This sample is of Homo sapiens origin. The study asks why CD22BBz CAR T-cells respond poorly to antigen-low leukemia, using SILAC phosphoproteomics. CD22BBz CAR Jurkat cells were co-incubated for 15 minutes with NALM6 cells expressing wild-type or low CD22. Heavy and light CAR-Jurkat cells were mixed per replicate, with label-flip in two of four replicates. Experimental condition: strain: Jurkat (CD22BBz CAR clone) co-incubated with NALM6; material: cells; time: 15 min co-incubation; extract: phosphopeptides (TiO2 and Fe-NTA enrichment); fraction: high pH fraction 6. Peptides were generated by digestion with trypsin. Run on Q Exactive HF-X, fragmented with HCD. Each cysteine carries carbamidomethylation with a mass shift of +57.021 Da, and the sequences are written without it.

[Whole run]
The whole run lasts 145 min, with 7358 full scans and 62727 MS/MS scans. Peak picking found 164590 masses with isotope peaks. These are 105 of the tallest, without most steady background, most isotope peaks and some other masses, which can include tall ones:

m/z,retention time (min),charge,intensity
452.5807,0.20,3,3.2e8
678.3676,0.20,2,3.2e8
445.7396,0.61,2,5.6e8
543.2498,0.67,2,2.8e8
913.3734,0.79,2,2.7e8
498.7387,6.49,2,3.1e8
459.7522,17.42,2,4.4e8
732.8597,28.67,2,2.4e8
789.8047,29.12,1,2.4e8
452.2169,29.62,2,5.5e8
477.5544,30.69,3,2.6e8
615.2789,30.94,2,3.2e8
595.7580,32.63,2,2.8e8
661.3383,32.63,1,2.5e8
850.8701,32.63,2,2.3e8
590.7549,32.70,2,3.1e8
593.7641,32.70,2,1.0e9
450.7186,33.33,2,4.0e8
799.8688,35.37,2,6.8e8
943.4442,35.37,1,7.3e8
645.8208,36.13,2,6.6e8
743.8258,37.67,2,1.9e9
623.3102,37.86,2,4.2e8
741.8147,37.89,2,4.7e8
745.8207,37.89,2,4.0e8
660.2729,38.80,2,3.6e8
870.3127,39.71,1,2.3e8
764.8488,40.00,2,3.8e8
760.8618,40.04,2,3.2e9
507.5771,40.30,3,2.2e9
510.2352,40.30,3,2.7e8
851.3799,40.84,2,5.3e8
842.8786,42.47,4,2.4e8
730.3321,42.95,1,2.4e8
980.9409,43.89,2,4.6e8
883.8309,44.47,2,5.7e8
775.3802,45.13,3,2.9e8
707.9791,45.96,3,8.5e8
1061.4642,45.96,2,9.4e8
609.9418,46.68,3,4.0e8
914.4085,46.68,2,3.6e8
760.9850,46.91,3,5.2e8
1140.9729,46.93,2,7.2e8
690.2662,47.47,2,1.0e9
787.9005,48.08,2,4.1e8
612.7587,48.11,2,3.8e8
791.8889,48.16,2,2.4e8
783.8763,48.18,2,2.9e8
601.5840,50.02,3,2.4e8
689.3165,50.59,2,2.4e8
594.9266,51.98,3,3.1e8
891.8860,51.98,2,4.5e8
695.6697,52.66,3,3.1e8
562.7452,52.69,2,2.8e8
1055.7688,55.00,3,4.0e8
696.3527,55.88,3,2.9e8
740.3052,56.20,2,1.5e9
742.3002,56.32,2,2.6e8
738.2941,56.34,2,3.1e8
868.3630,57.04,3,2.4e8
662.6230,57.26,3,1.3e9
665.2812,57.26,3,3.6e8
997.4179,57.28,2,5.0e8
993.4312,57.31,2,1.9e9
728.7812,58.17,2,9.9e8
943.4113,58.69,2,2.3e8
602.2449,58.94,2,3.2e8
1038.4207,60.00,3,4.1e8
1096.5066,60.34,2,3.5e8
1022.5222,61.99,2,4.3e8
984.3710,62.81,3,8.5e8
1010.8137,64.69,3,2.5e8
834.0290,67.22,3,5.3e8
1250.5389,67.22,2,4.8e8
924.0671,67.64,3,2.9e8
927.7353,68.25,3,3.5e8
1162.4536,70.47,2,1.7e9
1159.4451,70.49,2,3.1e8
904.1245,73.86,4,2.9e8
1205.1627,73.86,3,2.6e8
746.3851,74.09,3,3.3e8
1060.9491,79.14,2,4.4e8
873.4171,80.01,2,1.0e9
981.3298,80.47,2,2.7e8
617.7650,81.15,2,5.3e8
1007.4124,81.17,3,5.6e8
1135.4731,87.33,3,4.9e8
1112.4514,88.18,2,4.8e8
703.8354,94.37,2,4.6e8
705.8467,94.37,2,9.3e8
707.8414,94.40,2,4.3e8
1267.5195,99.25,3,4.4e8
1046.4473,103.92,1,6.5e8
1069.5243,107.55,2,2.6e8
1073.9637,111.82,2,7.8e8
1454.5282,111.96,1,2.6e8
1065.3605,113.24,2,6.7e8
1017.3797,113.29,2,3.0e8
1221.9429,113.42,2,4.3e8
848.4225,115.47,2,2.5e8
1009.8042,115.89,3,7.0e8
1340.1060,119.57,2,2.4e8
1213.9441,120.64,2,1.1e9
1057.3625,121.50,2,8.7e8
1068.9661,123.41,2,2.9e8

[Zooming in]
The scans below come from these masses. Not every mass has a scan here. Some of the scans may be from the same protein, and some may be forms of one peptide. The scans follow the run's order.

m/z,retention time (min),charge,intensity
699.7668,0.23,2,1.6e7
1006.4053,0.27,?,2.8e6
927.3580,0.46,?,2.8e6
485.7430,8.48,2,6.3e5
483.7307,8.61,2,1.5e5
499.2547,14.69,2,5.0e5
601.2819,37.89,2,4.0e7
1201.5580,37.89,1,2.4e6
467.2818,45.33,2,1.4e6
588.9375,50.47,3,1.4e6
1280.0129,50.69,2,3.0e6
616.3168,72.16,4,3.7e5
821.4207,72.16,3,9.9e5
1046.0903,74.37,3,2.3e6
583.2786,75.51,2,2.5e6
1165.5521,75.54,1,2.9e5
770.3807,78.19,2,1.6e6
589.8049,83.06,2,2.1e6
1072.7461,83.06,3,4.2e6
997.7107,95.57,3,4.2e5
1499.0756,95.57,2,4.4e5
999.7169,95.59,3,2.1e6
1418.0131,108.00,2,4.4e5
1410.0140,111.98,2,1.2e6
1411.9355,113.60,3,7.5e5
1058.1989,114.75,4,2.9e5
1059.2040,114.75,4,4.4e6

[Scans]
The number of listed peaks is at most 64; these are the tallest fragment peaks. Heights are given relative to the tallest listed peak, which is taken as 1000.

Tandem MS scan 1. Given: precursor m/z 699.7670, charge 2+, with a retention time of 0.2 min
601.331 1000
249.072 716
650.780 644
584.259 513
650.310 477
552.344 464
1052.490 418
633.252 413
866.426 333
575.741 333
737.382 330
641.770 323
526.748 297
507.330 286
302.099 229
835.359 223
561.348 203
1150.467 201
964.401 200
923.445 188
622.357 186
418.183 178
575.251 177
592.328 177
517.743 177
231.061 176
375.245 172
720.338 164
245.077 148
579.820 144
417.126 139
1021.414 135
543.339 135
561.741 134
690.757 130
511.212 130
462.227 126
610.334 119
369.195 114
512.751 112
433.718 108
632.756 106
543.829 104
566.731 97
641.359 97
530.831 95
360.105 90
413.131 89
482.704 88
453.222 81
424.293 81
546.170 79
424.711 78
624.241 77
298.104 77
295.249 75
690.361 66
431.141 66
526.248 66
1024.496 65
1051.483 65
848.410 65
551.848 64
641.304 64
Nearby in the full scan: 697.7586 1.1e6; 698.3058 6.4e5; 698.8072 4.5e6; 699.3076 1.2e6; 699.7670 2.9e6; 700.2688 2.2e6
Best candidate: K(+4)R(+6)ET(ph)DDEGEDD
Estimated probability: 99%
Peaks accounted for: 249.07 y2, 295.25 b2, 424.29 b3, 720.34 b5, 835.36 b6, 418.18 b6++, 964.40 b7, 482.70 b7++, 1021.41 b8, 511.21 b8++, 1150.47 b9, 575.74 b9++, 633.25 b10++, 231.06 y2-H2O, 360.11 y3-H2O, 417.13 y4-H2O, 546.17 y5-H2O, 507.33 b4-H3PO4, 622.36 b5-H3PO4, 737.38 b6-H3PO4, 369.20 b6-H3PO4++, 866.43 b7-H3PO4, 433.72 b7-H3PO4++, 923.45 b8-H3PO4, 462.23 b8-H3PO4++, 1052.49 b9-H3PO4, 526.75 b9-H3PO4++, 566.73 b9-H2O++, 584.26 b10-H3PO4++, 624.24 b10-H2O++, 650.78 precursor-H3PO4++, 690.76 precursor-H2O++, 245.08 internal-DE, 302.10 internal-DEG, 431.14 internal-DEGE

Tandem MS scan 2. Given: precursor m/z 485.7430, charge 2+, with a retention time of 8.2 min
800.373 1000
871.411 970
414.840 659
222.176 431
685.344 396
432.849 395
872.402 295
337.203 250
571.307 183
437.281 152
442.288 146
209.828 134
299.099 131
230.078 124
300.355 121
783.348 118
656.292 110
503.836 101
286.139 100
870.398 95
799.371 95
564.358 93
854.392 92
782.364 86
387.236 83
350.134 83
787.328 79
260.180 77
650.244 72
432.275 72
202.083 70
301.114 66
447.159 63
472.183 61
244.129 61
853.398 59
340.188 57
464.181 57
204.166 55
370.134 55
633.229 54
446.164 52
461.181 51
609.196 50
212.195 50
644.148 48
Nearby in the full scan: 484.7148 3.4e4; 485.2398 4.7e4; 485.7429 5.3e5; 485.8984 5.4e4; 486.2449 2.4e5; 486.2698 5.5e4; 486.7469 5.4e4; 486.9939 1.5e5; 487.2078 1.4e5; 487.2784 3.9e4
Best candidate: VADNSFDAK(+4)
Estimated probability: 99%
Peaks accounted for: 222.18 y2, 337.20 y3, 571.31 y5, 685.34 y6, 800.37 y7, 871.41 y8, 286.14 b3, 204.17 y2-H2O, 782.36 y7-H2O, 783.35 y7-NH3, 853.40 y8-H2O, 854.39 y8-NH3, 202.08 internal-NS, 230.08 internal-DN, 301.11 internal-ADN, 350.13 internal-SFD, 464.18 internal-DNSF

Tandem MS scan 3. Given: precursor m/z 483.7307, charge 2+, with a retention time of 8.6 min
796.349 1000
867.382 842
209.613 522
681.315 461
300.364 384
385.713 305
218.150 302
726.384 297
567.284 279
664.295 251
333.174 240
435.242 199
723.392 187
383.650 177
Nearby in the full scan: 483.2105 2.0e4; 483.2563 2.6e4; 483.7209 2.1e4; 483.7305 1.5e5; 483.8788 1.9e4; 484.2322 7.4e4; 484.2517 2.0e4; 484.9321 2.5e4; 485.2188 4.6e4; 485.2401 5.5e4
Relative to scan 2, the neutral mass is about 4.02 Da lighter. Moved by the same mass: that scan's y2 to 218.15, y3 to 333.17, y5 to 567.28, y6 to 681.32, y7 to 796.35.
Best candidate: VADNSFDAK
Estimated probability: 99%
Peaks accounted for: 218.15 y2, 333.17 y3, 567.28 y5, 681.32 y6, 796.35 y7, 867.38 y8, 664.30 y6-NH3

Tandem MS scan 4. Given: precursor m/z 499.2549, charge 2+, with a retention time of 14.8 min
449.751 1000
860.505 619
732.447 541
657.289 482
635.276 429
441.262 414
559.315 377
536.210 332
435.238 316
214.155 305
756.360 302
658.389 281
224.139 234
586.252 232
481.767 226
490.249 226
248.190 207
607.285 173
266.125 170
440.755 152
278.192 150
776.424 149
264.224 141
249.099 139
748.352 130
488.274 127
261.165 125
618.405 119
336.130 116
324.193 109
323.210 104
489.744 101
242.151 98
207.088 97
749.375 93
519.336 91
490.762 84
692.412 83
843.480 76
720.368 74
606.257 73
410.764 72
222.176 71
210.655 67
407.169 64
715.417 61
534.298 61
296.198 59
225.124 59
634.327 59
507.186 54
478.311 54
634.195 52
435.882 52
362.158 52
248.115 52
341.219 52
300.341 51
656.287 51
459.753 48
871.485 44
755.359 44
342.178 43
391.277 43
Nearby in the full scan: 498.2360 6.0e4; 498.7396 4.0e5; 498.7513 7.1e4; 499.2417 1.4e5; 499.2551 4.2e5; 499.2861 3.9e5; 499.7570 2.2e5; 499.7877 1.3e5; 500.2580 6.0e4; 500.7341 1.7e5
Best candidate: QLVAGNS(ph)PK(+4)
Estimated probability: 99%
Peaks accounted for: 248.19 y2, 586.25 y5, 657.29 y6, 756.36 y7, 242.15 b2, 341.22 b3, 488.27 y5-H3PO4, 559.32 y6-H3PO4, 658.39 y7-H3PO4, 224.14 b2-H2O, 225.12 b2-NH3, 323.21 b3-H2O, 324.19 b3-NH3, 214.16 a2, 490.25 precursor-H2O++, 342.18 internal-VAGN

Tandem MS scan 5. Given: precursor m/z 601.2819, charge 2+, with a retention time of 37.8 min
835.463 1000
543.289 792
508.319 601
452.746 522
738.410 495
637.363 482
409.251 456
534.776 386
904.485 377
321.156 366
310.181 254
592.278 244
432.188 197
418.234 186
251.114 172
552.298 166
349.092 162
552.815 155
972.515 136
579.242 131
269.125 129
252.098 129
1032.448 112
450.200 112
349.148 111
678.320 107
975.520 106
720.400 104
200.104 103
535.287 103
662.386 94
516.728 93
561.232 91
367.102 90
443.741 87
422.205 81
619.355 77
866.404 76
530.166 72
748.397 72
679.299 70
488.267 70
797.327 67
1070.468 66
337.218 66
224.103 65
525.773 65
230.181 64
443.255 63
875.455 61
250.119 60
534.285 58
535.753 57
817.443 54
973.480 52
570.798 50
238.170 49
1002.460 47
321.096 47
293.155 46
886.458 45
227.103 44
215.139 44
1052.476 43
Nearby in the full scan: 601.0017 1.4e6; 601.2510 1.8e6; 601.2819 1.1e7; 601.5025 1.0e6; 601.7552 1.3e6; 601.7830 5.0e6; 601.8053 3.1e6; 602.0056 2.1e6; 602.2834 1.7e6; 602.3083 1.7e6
Best candidate: QAS(ph)PTEVVER(+6)
Estimated probability: 99%
Peaks accounted for: 310.18 y2, 409.25 y3, 508.32 y4, 637.36 y5, 738.41 y6, 835.46 y7, 418.23 y7++, 1002.46 y8, 200.10 b2, 367.10 b3, 293.16 y2-NH3, 619.36 y5-H2O, 720.40 y6-H2O, 904.49 y8-H3PO4, 452.75 y8-H3PO4++, 975.52 y9-H3PO4, 488.27 y9-H3PO4++, 269.13 b3-H3PO4, 349.09 b3-H2O, 552.30 precursor-H3PO4++, 592.28 precursor-H2O++

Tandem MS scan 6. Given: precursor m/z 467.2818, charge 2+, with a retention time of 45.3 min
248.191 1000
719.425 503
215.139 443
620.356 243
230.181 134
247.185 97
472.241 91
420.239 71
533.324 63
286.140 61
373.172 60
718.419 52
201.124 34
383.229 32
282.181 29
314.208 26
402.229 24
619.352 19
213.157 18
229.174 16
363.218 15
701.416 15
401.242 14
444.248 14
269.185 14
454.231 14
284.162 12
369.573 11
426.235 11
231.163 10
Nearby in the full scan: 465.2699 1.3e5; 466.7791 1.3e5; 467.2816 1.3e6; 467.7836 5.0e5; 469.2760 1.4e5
Best candidate: TIVSIGDPK(+4)
Estimated probability: 99%
Peaks accounted for: 248.19 y2, 363.22 y3, 420.24 y4, 533.32 y5, 620.36 y6, 719.43 y7, 215.14 b2, 314.21 b3, 401.24 b4, 230.18 y2-H2O, 231.16 y2-NH3, 402.23 y4-H2O, 701.42 y7-H2O, 383.23 b4-H2O, 201.12 internal-SI, 286.14 internal-IGD, 373.17 internal-SIGD

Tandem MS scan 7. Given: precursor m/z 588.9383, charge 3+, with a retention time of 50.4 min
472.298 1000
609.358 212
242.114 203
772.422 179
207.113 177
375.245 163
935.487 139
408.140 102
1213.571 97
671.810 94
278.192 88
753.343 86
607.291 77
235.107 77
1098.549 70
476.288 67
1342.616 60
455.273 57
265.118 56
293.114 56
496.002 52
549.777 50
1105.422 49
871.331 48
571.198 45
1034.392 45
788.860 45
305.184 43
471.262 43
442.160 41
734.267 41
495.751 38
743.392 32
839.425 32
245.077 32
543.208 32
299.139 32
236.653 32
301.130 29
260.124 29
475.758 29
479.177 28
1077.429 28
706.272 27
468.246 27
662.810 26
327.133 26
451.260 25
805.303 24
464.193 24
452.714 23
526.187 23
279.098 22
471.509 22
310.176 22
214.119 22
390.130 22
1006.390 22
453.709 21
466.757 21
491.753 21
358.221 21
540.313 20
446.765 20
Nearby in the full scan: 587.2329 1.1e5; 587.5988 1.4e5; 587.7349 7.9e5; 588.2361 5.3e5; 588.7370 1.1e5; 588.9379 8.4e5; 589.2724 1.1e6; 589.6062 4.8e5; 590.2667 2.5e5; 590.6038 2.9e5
Best candidate: STAYEDYYYHPPPR(+6)
Estimated probability: 99%
Peaks accounted for: 278.19 y2, 375.25 y3, 472.30 y4, 236.65 y4++, 609.36 y5, 305.18 y5++, 772.42 y6, 935.49 y7, 468.25 y7++, 1098.55 y8, 549.78 y8++, 1213.57 y9, 607.29 y9++, 1342.62 y10, 671.81 y10++, 753.34 y11++, 788.86 y12++, 260.12 b3, 358.22 y3-NH3, 455.27 y4-NH3, 662.81 y10-H2O++, 242.11 b3-H2O, 207.11 internal-AY-CO, 235.11 internal-AY, 245.08 internal-ED, 265.12 internal-YE-CO, 279.10 internal-DY, 293.11 internal-YE, 299.14 internal-YY-CO, 301.13 internal-YH, 327.13 internal-YY, 390.13 internal-YED-H2O, 408.14 internal-YED, 442.16 internal-DYY, 464.19 internal-YYH, 479.18 internal-AYED

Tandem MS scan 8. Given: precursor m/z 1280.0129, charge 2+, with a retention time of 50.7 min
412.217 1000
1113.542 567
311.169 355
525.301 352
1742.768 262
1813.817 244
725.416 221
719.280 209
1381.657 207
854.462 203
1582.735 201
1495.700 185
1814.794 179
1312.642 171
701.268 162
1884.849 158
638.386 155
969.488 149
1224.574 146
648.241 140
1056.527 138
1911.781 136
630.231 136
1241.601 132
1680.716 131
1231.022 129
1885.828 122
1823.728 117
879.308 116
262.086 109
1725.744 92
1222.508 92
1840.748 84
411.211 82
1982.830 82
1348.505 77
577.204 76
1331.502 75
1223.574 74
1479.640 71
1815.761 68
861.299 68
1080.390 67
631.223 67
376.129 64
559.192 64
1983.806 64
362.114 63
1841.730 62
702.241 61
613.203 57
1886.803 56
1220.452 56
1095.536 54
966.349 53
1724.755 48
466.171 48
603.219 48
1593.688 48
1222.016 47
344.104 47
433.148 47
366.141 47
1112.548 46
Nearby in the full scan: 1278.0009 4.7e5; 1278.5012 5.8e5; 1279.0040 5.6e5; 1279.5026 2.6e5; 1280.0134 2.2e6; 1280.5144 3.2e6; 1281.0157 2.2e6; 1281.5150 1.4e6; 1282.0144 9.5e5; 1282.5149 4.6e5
Best candidate: GGSCSQAACSNS(ph)AQGSDESLITCK(+4)
Estimated probability: 99%
Peaks accounted for: 311.17 y2, 412.22 y3, 525.30 y4, 638.39 y5, 725.42 y6, 854.46 y7, 969.49 y8, 1056.53 y9, 1113.54 y10, 1241.60 y11, 1312.64 y12, 1479.64 y13, 1593.69 y14, 1680.72 y15, 1840.75 y16, 1911.78 y17, 1982.83 y18, 362.11 b4, 577.20 b6, 648.24 b7, 719.28 b8, 879.31 b9, 966.35 b10, 1080.39 b11, 1095.54 y10-H2O, 1224.57 y11-NH3, 1381.66 y13-H3PO4, 1495.70 y14-H3PO4, 1582.74 y15-H3PO4, 1742.77 y16-H3PO4, 1823.73 y16-NH3, 1813.82 y17-H3PO4, 1884.85 y18-H3PO4, 344.10 b4-H2O, 559.19 b6-H2O, 630.23 b7-H2O, 631.22 b7-NH3, 701.27 b8-H2O, 861.30 b9-H2O, 1220.45 b13-H3PO4, 1348.51 b14-H3PO4, 1231.02 precursor-H3PO4++, 262.09 internal-TC, 376.13 internal-CSQ, 433.15 internal-ACSN

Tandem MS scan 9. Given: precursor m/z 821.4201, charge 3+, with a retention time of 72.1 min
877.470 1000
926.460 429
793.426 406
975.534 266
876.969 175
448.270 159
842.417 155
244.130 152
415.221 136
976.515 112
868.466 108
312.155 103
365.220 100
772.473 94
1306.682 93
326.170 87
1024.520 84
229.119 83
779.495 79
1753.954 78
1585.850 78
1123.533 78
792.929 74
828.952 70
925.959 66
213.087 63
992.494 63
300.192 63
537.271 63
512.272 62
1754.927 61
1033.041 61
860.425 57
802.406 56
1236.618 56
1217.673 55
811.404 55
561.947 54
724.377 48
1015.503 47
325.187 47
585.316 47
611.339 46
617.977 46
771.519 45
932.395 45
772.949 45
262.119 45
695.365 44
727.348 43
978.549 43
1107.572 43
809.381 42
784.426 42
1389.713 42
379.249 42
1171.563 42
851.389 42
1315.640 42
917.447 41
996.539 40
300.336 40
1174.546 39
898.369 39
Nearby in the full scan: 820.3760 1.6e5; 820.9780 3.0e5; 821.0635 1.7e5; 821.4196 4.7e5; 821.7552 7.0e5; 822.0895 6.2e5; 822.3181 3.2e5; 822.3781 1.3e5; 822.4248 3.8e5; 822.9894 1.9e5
Best candidate: SVIDPVPAPVGDSHVDGAAK(+4)S(ph)LDK(+4)
Estimated probability: 99%
Peaks accounted for: 379.25 y3, 877.47 y8, 992.49 y9, 1315.64 y12, 842.42 y16++, 926.46 y18++, 1024.52 y20++, 300.19 b3, 415.22 b4, 512.27 b5, 611.34 b6, 975.53 b10, 448.27 y4-H3PO4, 779.50 y8-H3PO4, 860.43 y8-NH3, 537.27 y10-H2O++, 1217.67 y12-H3PO4, 1389.71 y14-H3PO4, 695.37 y14-H3PO4++, 1585.85 y16-H3PO4, 793.43 y16-H3PO4++, 828.95 y17-H3PO4++, 1753.95 y18-H3PO4, 917.45 y18-H2O++, 1015.50 y20-H2O++, 1033.04 y21-H3PO4++, 1107.57 b23-H3PO4++, 213.09 internal-DP, 229.12 internal-ID, 312.16 internal-DPV, 325.19 internal-APVG, 326.17 internal-IDP, 365.22 internal-PVPA

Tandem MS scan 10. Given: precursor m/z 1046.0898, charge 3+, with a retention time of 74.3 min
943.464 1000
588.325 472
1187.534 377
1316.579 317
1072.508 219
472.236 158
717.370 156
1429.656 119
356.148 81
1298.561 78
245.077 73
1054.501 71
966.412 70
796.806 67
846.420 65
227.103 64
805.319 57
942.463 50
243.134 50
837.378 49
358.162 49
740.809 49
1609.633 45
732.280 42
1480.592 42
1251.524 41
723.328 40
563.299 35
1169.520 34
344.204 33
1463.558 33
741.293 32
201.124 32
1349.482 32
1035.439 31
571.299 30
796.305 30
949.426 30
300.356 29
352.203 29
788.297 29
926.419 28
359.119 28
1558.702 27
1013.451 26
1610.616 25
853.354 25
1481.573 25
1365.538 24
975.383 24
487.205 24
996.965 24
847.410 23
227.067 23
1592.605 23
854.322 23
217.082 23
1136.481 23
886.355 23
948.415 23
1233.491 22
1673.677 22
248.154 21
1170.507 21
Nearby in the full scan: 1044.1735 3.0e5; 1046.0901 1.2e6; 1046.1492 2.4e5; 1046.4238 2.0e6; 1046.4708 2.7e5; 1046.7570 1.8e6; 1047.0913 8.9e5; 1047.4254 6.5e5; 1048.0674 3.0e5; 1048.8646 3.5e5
Best candidate: VTDK(+4)DCNES(ph)TDNDELEDEPEEPFYR(+6)
Estimated probability: 80%
Other contenders: VTDK(+4)DCNEST(ph)DNDELEDEPEEPFYR(+6) (15%)
Peaks accounted for, assuming the first: 344.20 y2, 588.33 y4, 717.37 y5, 846.42 y6, 943.46 y7, 472.24 y7++, 1072.51 y8, 1187.53 y9, 1316.58 y10, 1429.66 y11, 1558.70 y12, 201.12 b2, 563.30 b5, 723.33 b6, 837.38 b7, 966.41 b8, 1349.48 b11, 732.28 b12++, 571.30 y4-NH3, 1054.50 y8-H2O, 1169.52 y9-H2O, 1170.51 y9-NH3, 1298.56 y10-H2O, 948.42 b8-H2O, 1035.44 b9-H3PO4, 1136.48 b10-H3PO4, 1251.52 b11-H3PO4, 1480.59 b13-H3PO4, 1609.63 b14-H3PO4, 805.32 b14-H3PO4++, 217.08 internal-TD, 227.07 internal-DE-H2O, 227.10 internal-EP, 243.13 internal-EL, 245.08 internal-DE, 248.15 internal-DK(+4), 356.15 internal-EPE, 358.16 internal-DEL, 359.12 internal-NDE, 487.21 internal-DELE

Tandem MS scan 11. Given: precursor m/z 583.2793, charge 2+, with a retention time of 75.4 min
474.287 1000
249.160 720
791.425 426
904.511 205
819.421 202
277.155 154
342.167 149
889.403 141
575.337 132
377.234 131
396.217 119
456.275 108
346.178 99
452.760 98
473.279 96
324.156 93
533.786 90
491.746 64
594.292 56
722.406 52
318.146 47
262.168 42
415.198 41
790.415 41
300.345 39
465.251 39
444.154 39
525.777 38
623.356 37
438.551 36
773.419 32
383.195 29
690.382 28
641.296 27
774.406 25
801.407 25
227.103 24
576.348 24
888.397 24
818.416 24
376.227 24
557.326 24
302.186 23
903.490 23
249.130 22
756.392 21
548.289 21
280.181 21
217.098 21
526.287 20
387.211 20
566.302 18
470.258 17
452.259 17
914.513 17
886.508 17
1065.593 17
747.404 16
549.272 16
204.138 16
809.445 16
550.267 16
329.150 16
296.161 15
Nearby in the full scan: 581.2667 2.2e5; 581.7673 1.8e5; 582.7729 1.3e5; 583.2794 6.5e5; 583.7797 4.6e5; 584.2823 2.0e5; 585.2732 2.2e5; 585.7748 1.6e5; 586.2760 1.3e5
Best candidate: YLS(ph)FTPPEK(+4)
Estimated probability: 99%
Peaks accounted for: 280.18 y2, 377.23 y3, 474.29 y4, 575.34 y5, 722.41 y6, 889.40 y7, 277.16 b2, 444.15 b3, 262.17 y2-H2O, 456.28 y4-H2O, 557.33 y5-H2O, 791.43 y7-H3PO4, 396.22 y7-H3PO4++, 904.51 y8-H3PO4, 452.76 y8-H3PO4++, 346.18 b3-H3PO4, 594.29 b5-H3PO4, 249.16 a2, 227.10 internal-PE, 296.16 internal-TPP, 324.16 internal-PPE

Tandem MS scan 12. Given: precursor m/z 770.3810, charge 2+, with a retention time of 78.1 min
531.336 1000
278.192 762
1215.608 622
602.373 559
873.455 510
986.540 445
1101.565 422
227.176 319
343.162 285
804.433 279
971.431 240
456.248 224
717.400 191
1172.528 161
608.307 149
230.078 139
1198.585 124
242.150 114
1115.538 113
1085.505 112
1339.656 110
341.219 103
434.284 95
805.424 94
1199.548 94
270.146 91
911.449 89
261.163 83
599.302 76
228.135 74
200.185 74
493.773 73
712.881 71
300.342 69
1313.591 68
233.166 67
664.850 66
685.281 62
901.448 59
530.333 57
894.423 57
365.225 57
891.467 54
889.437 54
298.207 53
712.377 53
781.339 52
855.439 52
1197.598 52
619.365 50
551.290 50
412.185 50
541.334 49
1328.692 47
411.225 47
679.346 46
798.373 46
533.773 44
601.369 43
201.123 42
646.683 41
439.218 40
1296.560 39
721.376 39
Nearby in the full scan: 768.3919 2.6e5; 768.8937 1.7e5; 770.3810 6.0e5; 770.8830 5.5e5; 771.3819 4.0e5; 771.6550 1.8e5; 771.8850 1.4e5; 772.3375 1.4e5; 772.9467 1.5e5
Best candidate: ILNDLS(ph)SDAPGVPR(+6)
Estimated probability: 98%
Peaks accounted for: 278.19 y2, 434.28 y4, 531.34 y5, 602.37 y6, 717.40 y7, 804.43 y8, 971.43 y9, 1199.55 y11, 1313.59 y12, 227.18 b2, 341.22 b3, 456.25 b4, 261.16 y2-NH3, 873.46 y9-H3PO4, 986.54 y10-H3PO4, 493.77 y10-H3PO4++, 1101.57 y11-H3PO4, 551.29 y11-H3PO4++, 1215.61 y12-H3PO4, 1296.56 y12-NH3, 608.31 y12-H3PO4++, 1328.69 y13-H3PO4, 664.85 y13-H3PO4++, 439.22 b4-NH3, 911.45 b9-H3PO4, 228.14 internal-LN, 230.08 internal-ND, 343.16 internal-LND

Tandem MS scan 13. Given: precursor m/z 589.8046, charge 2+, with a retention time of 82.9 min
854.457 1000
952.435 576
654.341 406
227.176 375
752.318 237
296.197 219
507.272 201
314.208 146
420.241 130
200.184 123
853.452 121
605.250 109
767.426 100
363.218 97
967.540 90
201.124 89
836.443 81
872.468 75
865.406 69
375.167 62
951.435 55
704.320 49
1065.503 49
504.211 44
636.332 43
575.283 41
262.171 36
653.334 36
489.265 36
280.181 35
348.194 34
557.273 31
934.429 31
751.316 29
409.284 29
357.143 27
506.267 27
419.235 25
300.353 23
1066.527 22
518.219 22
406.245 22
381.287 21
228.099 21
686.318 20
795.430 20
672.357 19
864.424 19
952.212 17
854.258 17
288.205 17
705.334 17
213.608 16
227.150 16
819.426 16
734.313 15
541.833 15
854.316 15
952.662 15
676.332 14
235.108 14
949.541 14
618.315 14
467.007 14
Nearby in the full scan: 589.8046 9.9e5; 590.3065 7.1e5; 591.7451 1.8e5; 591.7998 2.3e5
Best candidate: IISIFSGT(ph)EK(+4)
Estimated probability: 98%
Peaks accounted for: 280.18 y2, 518.22 y4, 605.25 y5, 752.32 y6, 865.41 y7, 952.44 y8, 227.18 b2, 314.21 b3, 262.17 y2-H2O, 363.22 y3-H3PO4, 420.24 y4-H3PO4, 507.27 y5-H3PO4, 654.34 y6-H3PO4, 734.31 y6-H2O, 767.43 y7-H3PO4, 854.46 y8-H3PO4, 934.43 y8-H2O, 967.54 y9-H3PO4, 296.20 b3-H2O, 409.28 b4-H2O, 201.12 internal-IS, 235.11 internal-FS, 348.19 internal-SIF

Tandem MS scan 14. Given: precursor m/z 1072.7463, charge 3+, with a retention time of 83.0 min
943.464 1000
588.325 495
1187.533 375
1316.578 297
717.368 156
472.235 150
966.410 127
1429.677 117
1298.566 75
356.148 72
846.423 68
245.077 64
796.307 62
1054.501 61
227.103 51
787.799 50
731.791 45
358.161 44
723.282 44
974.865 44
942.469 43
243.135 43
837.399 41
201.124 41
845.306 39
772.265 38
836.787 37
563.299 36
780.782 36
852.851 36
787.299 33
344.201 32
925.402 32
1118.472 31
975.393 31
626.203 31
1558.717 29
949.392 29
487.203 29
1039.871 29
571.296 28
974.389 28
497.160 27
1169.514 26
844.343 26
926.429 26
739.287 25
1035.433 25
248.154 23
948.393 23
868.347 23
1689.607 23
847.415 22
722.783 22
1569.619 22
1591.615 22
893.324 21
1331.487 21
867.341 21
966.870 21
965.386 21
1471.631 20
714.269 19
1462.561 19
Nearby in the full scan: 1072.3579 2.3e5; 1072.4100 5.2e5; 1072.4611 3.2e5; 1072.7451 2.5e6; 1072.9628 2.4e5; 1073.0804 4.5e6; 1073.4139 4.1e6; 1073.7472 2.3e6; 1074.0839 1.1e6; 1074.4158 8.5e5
Best candidate: VTDK(+4)DCNES(ph)T(ph)DNDELEDEPEEPFYR(+6)
Estimated probability: 99%
Peaks accounted for: 344.20 y2, 588.33 y4, 717.37 y5, 943.46 y7, 472.24 y7++, 1187.53 y9, 1316.58 y10, 1558.72 y12, 201.12 b2, 563.30 b5, 966.41 b8, 571.30 y4-NH3, 926.43 y7-NH3, 1054.50 y8-H2O, 1169.51 y9-H2O, 1298.57 y10-H2O, 949.39 b8-NH3, 1035.43 b9-H3PO4, 1331.49 b11-H3PO4, 780.78 b13-H3PO4++, 1689.61 b14-H3PO4, 845.31 b14-H3PO4++, 227.10 internal-EP, 243.14 internal-EL, 245.08 internal-DE, 248.15 internal-DK(+4), 356.15 internal-EPE, 358.16 internal-DEL, 487.20 internal-DELE

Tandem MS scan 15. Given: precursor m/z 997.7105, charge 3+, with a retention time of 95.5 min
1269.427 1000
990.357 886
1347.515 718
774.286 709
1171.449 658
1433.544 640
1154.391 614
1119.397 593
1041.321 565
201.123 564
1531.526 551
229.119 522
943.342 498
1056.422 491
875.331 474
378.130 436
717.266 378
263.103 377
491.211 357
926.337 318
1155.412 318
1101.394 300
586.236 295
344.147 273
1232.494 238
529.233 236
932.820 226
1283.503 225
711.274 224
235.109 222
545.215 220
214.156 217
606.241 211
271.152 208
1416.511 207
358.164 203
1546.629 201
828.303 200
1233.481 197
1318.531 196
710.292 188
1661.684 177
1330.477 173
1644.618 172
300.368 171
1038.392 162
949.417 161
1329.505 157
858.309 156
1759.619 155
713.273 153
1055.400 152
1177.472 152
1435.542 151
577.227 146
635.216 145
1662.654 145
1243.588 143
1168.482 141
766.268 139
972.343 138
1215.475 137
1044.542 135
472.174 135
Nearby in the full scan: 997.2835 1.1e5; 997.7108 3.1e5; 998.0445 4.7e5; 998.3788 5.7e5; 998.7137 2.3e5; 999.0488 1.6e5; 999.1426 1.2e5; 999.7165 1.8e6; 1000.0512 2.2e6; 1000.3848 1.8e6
Best candidate: RNEES(ph)DDDLDFDIDLEDTGGDHQM(ox)N
Estimated probability: 99%
Peaks accounted for: 545.22 y4, 717.27 y6, 774.29 y7, 875.33 y8, 990.36 y9, 1119.40 y10, 1232.49 y11, 1347.52 y12, 271.15 b2, 529.23 b4, 1041.32 b8, 1154.39 b9, 1269.43 b10, 635.22 b10++, 1416.51 b11, 1531.53 b12, 766.27 b12++, 1644.62 b13, 1759.62 b14, 858.31 y8-NH3, 972.34 y9-H2O, 1055.40 y10-CH4SO, 1101.39 y10-H2O, 1168.48 y11-CH4SO, 1215.48 y11-NH3, 1329.51 y12-H2O, 1330.48 y12-NH3, 713.27 b6-H3PO4, 828.30 b7-H3PO4, 943.34 b8-H3PO4, 472.17 b8-H3PO4++, 1056.42 b9-H3PO4, 1171.45 b10-H3PO4, 586.24 b10-H3PO4++, 1318.53 b11-H3PO4, 1433.54 b12-H3PO4, 1546.63 b13-H3PO4, 1661.68 b14-H3PO4, 1283.50 b22-H2O++, 201.12 internal-DL-CO, 229.12 internal-DL, 235.11 internal-DF-CO, 263.10 internal-DF, 344.15 internal-DDL, 358.16 internal-DLE, 378.13 internal-DFD

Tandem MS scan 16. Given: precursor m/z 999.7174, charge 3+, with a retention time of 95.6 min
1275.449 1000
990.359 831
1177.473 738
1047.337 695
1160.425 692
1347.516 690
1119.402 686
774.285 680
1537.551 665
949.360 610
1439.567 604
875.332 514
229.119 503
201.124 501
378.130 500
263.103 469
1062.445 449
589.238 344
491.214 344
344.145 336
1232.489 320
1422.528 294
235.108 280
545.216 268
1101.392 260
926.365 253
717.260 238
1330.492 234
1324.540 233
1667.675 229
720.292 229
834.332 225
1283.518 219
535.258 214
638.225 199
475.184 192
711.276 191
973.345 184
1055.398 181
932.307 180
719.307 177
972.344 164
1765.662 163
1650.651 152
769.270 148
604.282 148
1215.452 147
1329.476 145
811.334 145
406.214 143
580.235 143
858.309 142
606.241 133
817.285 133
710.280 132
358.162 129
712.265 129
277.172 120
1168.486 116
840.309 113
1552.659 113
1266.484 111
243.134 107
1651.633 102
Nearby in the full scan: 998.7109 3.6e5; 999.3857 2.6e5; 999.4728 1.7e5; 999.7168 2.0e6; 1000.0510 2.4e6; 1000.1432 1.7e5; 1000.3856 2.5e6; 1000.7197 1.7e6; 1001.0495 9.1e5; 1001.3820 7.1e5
Against scan 15, the neutral mass is about 6.02 Da heavier. The peaks in common include that scan's y4, y6, y7, y8, y9, y10, y11 and y12. Moved by the same mass: scan 15's b2 to 277.17, b4 to 535.26, b8 to 1047.34, b9 to 1160.43, b10 to 1275.45.
Best candidate: R(+6)NEES(ph)DDDLDFDIDLEDTGGDHQM(ox)N
Estimated probability: 99%
Peaks accounted for: 545.22 y4, 717.26 y6, 774.29 y7, 875.33 y8, 990.36 y9, 1119.40 y10, 1232.49 y11, 1347.52 y12, 277.17 b2, 406.21 b3, 535.26 b4, 817.29 b6, 932.31 b7, 1047.34 b8, 1160.43 b9, 1275.45 b10, 638.23 b10++, 1422.53 b11, 1537.55 b12, 769.27 b12++, 1765.66 b14, 811.33 y8-CH4SO, 858.31 y8-NH3, 926.37 y9-CH4SO, 972.34 y9-H2O, 1055.40 y10-CH4SO, 1101.39 y10-H2O, 1168.49 y11-CH4SO, 1215.45 y11-NH3, 1283.52 y12-CH4SO, 1330.49 y12-NH3, 604.28 b5-H3PO4, 719.31 b6-H3PO4, 834.33 b7-H3PO4, 949.36 b8-H3PO4, 475.18 b8-H3PO4++, 1062.45 b9-H3PO4, 1177.47 b10-H3PO4, 589.24 b10-H3PO4++, 1324.54 b11-H3PO4, 1439.57 b12-H3PO4, 720.29 b12-H3PO4++, 1552.66 b13-H3PO4, 1667.68 b14-H3PO4, 201.12 internal-DL-CO, 229.12 internal-DL, 235.11 internal-DF-CO, 243.13 internal-LE, 263.10 internal-DF, 344.15 internal-DDL, 358.16 internal-DLE, 378.13 internal-DFD, 491.21 internal-DLDF, 973.35 y9-H2O isotope

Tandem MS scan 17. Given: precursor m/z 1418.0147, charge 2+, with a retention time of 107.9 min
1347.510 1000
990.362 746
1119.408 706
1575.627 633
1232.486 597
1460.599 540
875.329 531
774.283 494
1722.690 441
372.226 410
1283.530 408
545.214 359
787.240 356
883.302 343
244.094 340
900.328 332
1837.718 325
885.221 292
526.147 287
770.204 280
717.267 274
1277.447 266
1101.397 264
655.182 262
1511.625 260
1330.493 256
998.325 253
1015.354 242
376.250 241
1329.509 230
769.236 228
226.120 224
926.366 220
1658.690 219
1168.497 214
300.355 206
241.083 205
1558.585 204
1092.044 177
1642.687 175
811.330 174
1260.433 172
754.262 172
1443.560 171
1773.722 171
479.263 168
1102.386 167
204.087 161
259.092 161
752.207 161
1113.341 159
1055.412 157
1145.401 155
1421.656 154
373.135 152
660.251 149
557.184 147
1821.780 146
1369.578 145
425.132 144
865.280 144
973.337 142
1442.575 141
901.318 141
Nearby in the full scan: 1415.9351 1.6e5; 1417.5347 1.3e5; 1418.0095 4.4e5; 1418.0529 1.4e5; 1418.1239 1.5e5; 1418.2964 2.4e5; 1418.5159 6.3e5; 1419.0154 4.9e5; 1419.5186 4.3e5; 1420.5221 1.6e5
Compared with scan 15, this peptide measures about 156.09 Da lighter. Recurring here: scan 15's y4, y6, y7, y8, y9, y10, y11 and y12. Shifted by that mass: scan 15's b4 to 373.14 (b3 here), b8 to 885.22 (b7 here), b10 to 1113.34 (b9 here).
Best candidate: NEES(ph)DDDLDFDIDLEDTGGDHQM(ox)N
Estimated probability: 99%
Peaks accounted for: 545.21 y4, 660.25 y5, 717.27 y6, 774.28 y7, 875.33 y8, 990.36 y9, 1119.41 y10, 1232.49 y11, 1347.51 y12, 1460.60 y13, 1575.63 y14, 1722.69 y15, 1837.72 y16, 244.09 b2, 373.14 b3, 885.22 b7, 1113.34 b9, 811.33 y8-CH4SO, 926.37 y9-CH4SO, 973.34 y9-NH3, 1101.40 y10-H2O, 1102.39 y10-NH3, 1168.50 y11-CH4SO, 1329.51 y12-H2O, 1330.49 y12-NH3, 1442.58 y13-H2O, 1443.56 y13-NH3, 1511.63 y14-CH4SO, 1558.59 y14-NH3, 1658.69 y15-CH4SO, 1773.72 y16-CH4SO, 557.18 b5-H3PO4, 787.24 b7-H3PO4, 900.33 b8-H3PO4, 1015.35 b9-H3PO4, 1277.45 b11-H3PO4, 241.08 internal-EE-H2O, 259.09 internal-EE

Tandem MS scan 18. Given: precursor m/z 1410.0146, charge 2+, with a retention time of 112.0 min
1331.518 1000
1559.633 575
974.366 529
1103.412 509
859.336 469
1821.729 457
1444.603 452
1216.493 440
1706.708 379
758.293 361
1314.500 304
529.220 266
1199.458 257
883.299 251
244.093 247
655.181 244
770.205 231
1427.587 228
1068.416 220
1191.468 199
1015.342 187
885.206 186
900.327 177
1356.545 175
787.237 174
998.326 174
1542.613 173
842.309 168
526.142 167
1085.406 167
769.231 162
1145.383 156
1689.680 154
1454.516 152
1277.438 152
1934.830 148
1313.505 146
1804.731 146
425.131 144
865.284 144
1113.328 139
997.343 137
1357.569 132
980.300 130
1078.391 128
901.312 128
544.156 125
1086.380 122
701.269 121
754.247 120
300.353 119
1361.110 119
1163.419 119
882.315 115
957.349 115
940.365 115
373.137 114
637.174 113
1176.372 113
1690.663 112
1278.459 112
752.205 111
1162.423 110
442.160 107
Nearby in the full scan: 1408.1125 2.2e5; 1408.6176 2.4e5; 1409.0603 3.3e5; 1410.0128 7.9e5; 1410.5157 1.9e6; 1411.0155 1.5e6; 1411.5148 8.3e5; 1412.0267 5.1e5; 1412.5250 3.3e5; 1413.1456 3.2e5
Compared with scan 17, this peptide measures about 16.00 Da lighter. The peaks in common include that scan's b2, b3 and b9. Shifted by that mass: scan 17's y4 to 529.22, y6 to 701.27, y7 to 758.29, y8 to 859.34, y9 to 974.37.
Best candidate: NEES(ph)DDDLDFDIDLEDTGGDHQMN
Estimated probability: 99%
Peaks accounted for: 529.22 y4, 701.27 y6, 758.29 y7, 859.34 y8, 974.37 y9, 1103.41 y10, 1216.49 y11, 1331.52 y12, 1444.60 y13, 1559.63 y14, 1706.71 y15, 1821.73 y16, 244.09 b2, 373.14 b3, 1113.33 b9, 1278.46 b22++, 842.31 y8-NH3, 1085.41 y10-H2O, 1086.38 y10-NH3, 1199.46 y11-NH3, 1313.51 y12-H2O, 1314.50 y12-NH3, 1427.59 y13-NH3, 1542.61 y14-NH3, 1689.68 y15-NH3, 442.16 b4-H3PO4, 787.24 b7-H3PO4, 900.33 b8-H3PO4, 1015.34 b9-H3PO4, 1162.42 b10-H3PO4, 1277.44 b11-H3PO4, 1163.42 b10-H3PO4 isotope

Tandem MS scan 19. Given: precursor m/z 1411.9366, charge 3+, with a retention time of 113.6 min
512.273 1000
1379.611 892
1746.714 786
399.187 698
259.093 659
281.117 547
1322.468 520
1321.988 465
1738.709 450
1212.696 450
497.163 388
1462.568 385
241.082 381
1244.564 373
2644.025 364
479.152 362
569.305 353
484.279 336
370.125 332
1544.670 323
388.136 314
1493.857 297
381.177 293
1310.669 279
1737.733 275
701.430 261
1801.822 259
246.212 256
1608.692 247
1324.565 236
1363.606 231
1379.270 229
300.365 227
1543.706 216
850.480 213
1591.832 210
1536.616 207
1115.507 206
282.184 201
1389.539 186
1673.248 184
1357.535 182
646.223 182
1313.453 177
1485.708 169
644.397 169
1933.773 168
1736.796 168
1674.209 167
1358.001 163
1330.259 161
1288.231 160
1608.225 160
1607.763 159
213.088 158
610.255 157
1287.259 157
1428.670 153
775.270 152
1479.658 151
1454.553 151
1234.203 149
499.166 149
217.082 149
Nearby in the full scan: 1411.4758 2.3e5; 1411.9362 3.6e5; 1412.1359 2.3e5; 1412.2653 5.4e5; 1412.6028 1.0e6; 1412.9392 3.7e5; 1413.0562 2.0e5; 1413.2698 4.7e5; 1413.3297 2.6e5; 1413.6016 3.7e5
Best candidate: S(ph)ISEIK(+4)PPNLFPLAPQEITHCHDEDDDEEEEEEEE
Estimated probability: 35%
Other contenders: SIS(ph)EIK(+4)PPNLFPLAPQEITHCHDEDDDEEEEEEEE (25%); another sequence or form (40%)
Peaks accounted for, assuming the first: 1321.99 y21++, 1462.57 y24++, 1746.71 y29++, 497.16 b4, 610.26 b5, 1310.67 b11, 1591.83 b14, 259.09 y2-H2O, 388.14 y3-H2O, 646.22 y5-H2O, 775.27 y6-H2O, 1313.45 y21-NH3++, 1737.73 y29-H2O++, 399.19 b4-H3PO4, 479.15 b4-H2O, 512.27 b5-H3PO4, 644.40 b6-H3PO4, 1212.70 b11-H3PO4, 1493.86 b14-H3PO4, 1485.71 b26-H3PO4++, 1607.76 b28-H3PO4++, 1736.80 b30-H3PO4++, 1379.27 precursor-H3PO4+++, 217.08 internal-SE, 246.21 internal-IK(+4), 282.18 internal-PLA, 569.31 internal-PPNLF, 1379.61 precursor-H3PO4+++ isotope

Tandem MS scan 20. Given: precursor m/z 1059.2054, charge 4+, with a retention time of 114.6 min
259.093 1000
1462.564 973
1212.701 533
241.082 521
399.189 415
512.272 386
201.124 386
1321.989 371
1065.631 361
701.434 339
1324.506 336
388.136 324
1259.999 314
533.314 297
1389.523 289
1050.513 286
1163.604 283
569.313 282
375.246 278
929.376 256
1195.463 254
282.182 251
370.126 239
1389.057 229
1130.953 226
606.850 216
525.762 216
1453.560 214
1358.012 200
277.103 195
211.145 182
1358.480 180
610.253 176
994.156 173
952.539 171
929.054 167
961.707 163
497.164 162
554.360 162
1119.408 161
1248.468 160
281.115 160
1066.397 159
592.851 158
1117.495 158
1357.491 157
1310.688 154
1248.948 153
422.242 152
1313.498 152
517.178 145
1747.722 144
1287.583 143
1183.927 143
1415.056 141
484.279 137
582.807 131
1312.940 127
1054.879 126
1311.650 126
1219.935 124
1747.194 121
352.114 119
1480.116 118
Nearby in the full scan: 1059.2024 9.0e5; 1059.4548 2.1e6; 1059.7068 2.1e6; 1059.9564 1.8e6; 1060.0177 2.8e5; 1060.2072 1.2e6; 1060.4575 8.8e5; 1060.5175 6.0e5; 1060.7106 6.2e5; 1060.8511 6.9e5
Best candidate: SIS(ph)EIK(+4)PPNLFPLAPQEITHCHDEDDDEEEEEEEE
Estimated probability: 90%
Peaks accounted for: 277.10 y2, 1321.99 y21++, 1357.49 y22++, 1462.56 y24++, 201.12 b2, 497.16 b4, 610.25 b5, 1050.51 b9, 525.76 b9++, 1163.60 b10, 1310.69 b11, 259.09 y2-H2O, 388.14 y3-H2O, 517.18 y4-H2O, 1453.56 y24-H2O++, 399.19 b4-H3PO4, 512.27 b5-H3PO4, 952.54 b9-H3PO4, 1065.63 b10-H3PO4, 533.31 b10-H3PO4++, 1212.70 b11-H3PO4, 606.85 b11-H3PO4++, 211.15 internal-PL, 282.18 internal-PLA, 422.24 internal-PPNL, 569.31 internal-PPNLF

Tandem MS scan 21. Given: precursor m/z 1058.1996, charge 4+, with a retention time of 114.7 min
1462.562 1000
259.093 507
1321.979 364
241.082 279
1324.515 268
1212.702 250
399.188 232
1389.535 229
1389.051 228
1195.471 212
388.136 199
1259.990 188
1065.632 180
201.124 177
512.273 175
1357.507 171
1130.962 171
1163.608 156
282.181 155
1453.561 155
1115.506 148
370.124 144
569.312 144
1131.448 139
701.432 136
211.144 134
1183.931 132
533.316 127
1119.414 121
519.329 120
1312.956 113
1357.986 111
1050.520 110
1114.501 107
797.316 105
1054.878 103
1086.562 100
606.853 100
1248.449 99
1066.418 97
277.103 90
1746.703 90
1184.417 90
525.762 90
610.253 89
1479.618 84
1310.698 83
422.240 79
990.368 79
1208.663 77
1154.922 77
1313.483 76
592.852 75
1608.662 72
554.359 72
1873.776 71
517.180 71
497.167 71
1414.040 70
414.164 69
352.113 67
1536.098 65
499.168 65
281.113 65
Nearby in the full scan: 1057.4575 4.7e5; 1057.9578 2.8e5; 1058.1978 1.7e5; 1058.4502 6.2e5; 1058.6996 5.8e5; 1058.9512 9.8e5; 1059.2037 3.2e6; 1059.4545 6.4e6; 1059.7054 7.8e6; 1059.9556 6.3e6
Against scan 20, the neutral mass is about 4.02 Da lighter. Shared peaks include scan 20's b2, b4, b5, y2, y21++, y22++ and y24++.
Best candidate: SIS(ph)EIKPPNLFPLAPQEITHCHDEDDDEEEEEEEE
Estimated probability: 85%
Other contenders: another sequence or form (15%)
Peaks accounted for: 277.10 y2, 1321.98 y21++, 1357.51 y22++, 1414.04 y23++, 1462.56 y24++, 1536.10 y25++, 1746.70 y29++, 201.12 b2, 497.17 b4, 610.25 b5, 259.09 y2-H2O, 388.14 y3-H2O, 517.18 y4-H2O, 1453.56 y24-H2O++, 399.19 b4-H3PO4, 512.27 b5-H3PO4, 1208.66 b11-H3PO4, 282.18 internal-PLA, 422.24 internal-PPNL, 569.31 internal-PPNLF

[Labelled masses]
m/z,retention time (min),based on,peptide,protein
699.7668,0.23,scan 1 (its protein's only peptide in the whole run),K(+4)R(+6)ET(ph)DDEGEDD,ANP32B (rests on one peptide)
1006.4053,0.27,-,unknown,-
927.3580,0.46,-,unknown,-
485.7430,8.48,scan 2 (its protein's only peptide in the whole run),VADNSFDAK(+4),NOLC1 (rests on one peptide)
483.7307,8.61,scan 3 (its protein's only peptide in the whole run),VADNSFDAK,NOLC1 (rests on one peptide)
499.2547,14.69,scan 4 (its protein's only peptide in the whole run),QLVAGNS(ph)PK(+4),RRP36 (rests on one peptide)
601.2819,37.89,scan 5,QAS(ph)PTEVVER(+6),PUM2
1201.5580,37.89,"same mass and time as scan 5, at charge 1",QAS(ph)PTEVVER(+6),PUM2
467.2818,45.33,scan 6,TIVSIGDPK(+4),PAK2
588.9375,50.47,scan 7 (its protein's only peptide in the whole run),STAYEDYYYHPPPR(+6),HNRNPR (rests on one peptide)
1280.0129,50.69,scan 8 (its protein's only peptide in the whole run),GGSCSQAACSNS(ph)AQGSDESLITCK(+4),HLA-C (rests on one peptide)
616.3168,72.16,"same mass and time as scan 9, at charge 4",SVIDPVPAPVGDSHVDGAAK(+4)S(ph)LDK(+4),PAK2
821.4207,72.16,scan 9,SVIDPVPAPVGDSHVDGAAK(+4)S(ph)LDK(+4),PAK2
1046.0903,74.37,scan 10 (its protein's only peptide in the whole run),VTDK(+4)DCNES(ph)TDNDELEDEPEEPFYR(+6) (site uncertain),ZBTB1 (rests on one peptide)
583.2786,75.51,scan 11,YLS(ph)FTPPEK(+4),PAK2
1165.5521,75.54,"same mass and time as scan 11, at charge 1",YLS(ph)FTPPEK(+4),PAK2
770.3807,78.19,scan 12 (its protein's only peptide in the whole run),ILNDLS(ph)SDAPGVPR(+6),CREB1 (or a close relative) (rests on one peptide)
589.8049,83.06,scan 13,IISIFSGT(ph)EK(+4),PAK2
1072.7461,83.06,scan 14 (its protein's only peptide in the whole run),VTDK(+4)DCNES(ph)T(ph)DNDELEDEPEEPFYR(+6),ZBTB1 (rests on one peptide)
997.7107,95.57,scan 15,RNEES(ph)DDDLDFDIDLEDTGGDHQM(ox)N,C9orf85
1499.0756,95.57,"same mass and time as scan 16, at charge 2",R(+6)NEES(ph)DDDLDFDIDLEDTGGDHQM(ox)N,C9orf85
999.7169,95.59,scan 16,R(+6)NEES(ph)DDDLDFDIDLEDTGGDHQM(ox)N,C9orf85
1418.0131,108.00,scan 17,NEES(ph)DDDLDFDIDLEDTGGDHQM(ox)N,C9orf85
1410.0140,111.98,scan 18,NEES(ph)DDDLDFDIDLEDTGGDHQMN,C9orf85
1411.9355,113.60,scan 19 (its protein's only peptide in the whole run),S(ph)ISEIK(+4)PPNLFPLAPQEITHCHDEDDDEEEEEEEE (only a guess),"NT5C2, if the peptide is right (rests on one peptide)"
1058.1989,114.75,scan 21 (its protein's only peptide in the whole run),SIS(ph)EIKPPNLFPLAPQEITHCHDEDDDEEEEEEEE,NT5C2 (rests on one peptide)
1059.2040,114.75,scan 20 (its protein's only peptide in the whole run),SIS(ph)EIK(+4)PPNLFPLAPQEITHCHDEDDDEEEEEEEE,NT5C2 (rests on one peptide)

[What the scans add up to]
- Scans 6, 9, 11 and 13: 4 peptides of Serine/threonine-protein kinase PAK 2 (PAK2, Q13177). These scans cover residues 53-62, 139-147, 197-220 and 238-246 of its 524 residues.
- Scans 15, 16, 17 and 18: 2 peptides of Isoform 2 of Uncharacterized protein C9orf85 (C9orf85, Q96MD7-1). These scans cover residues 133-157 of its 157 residues.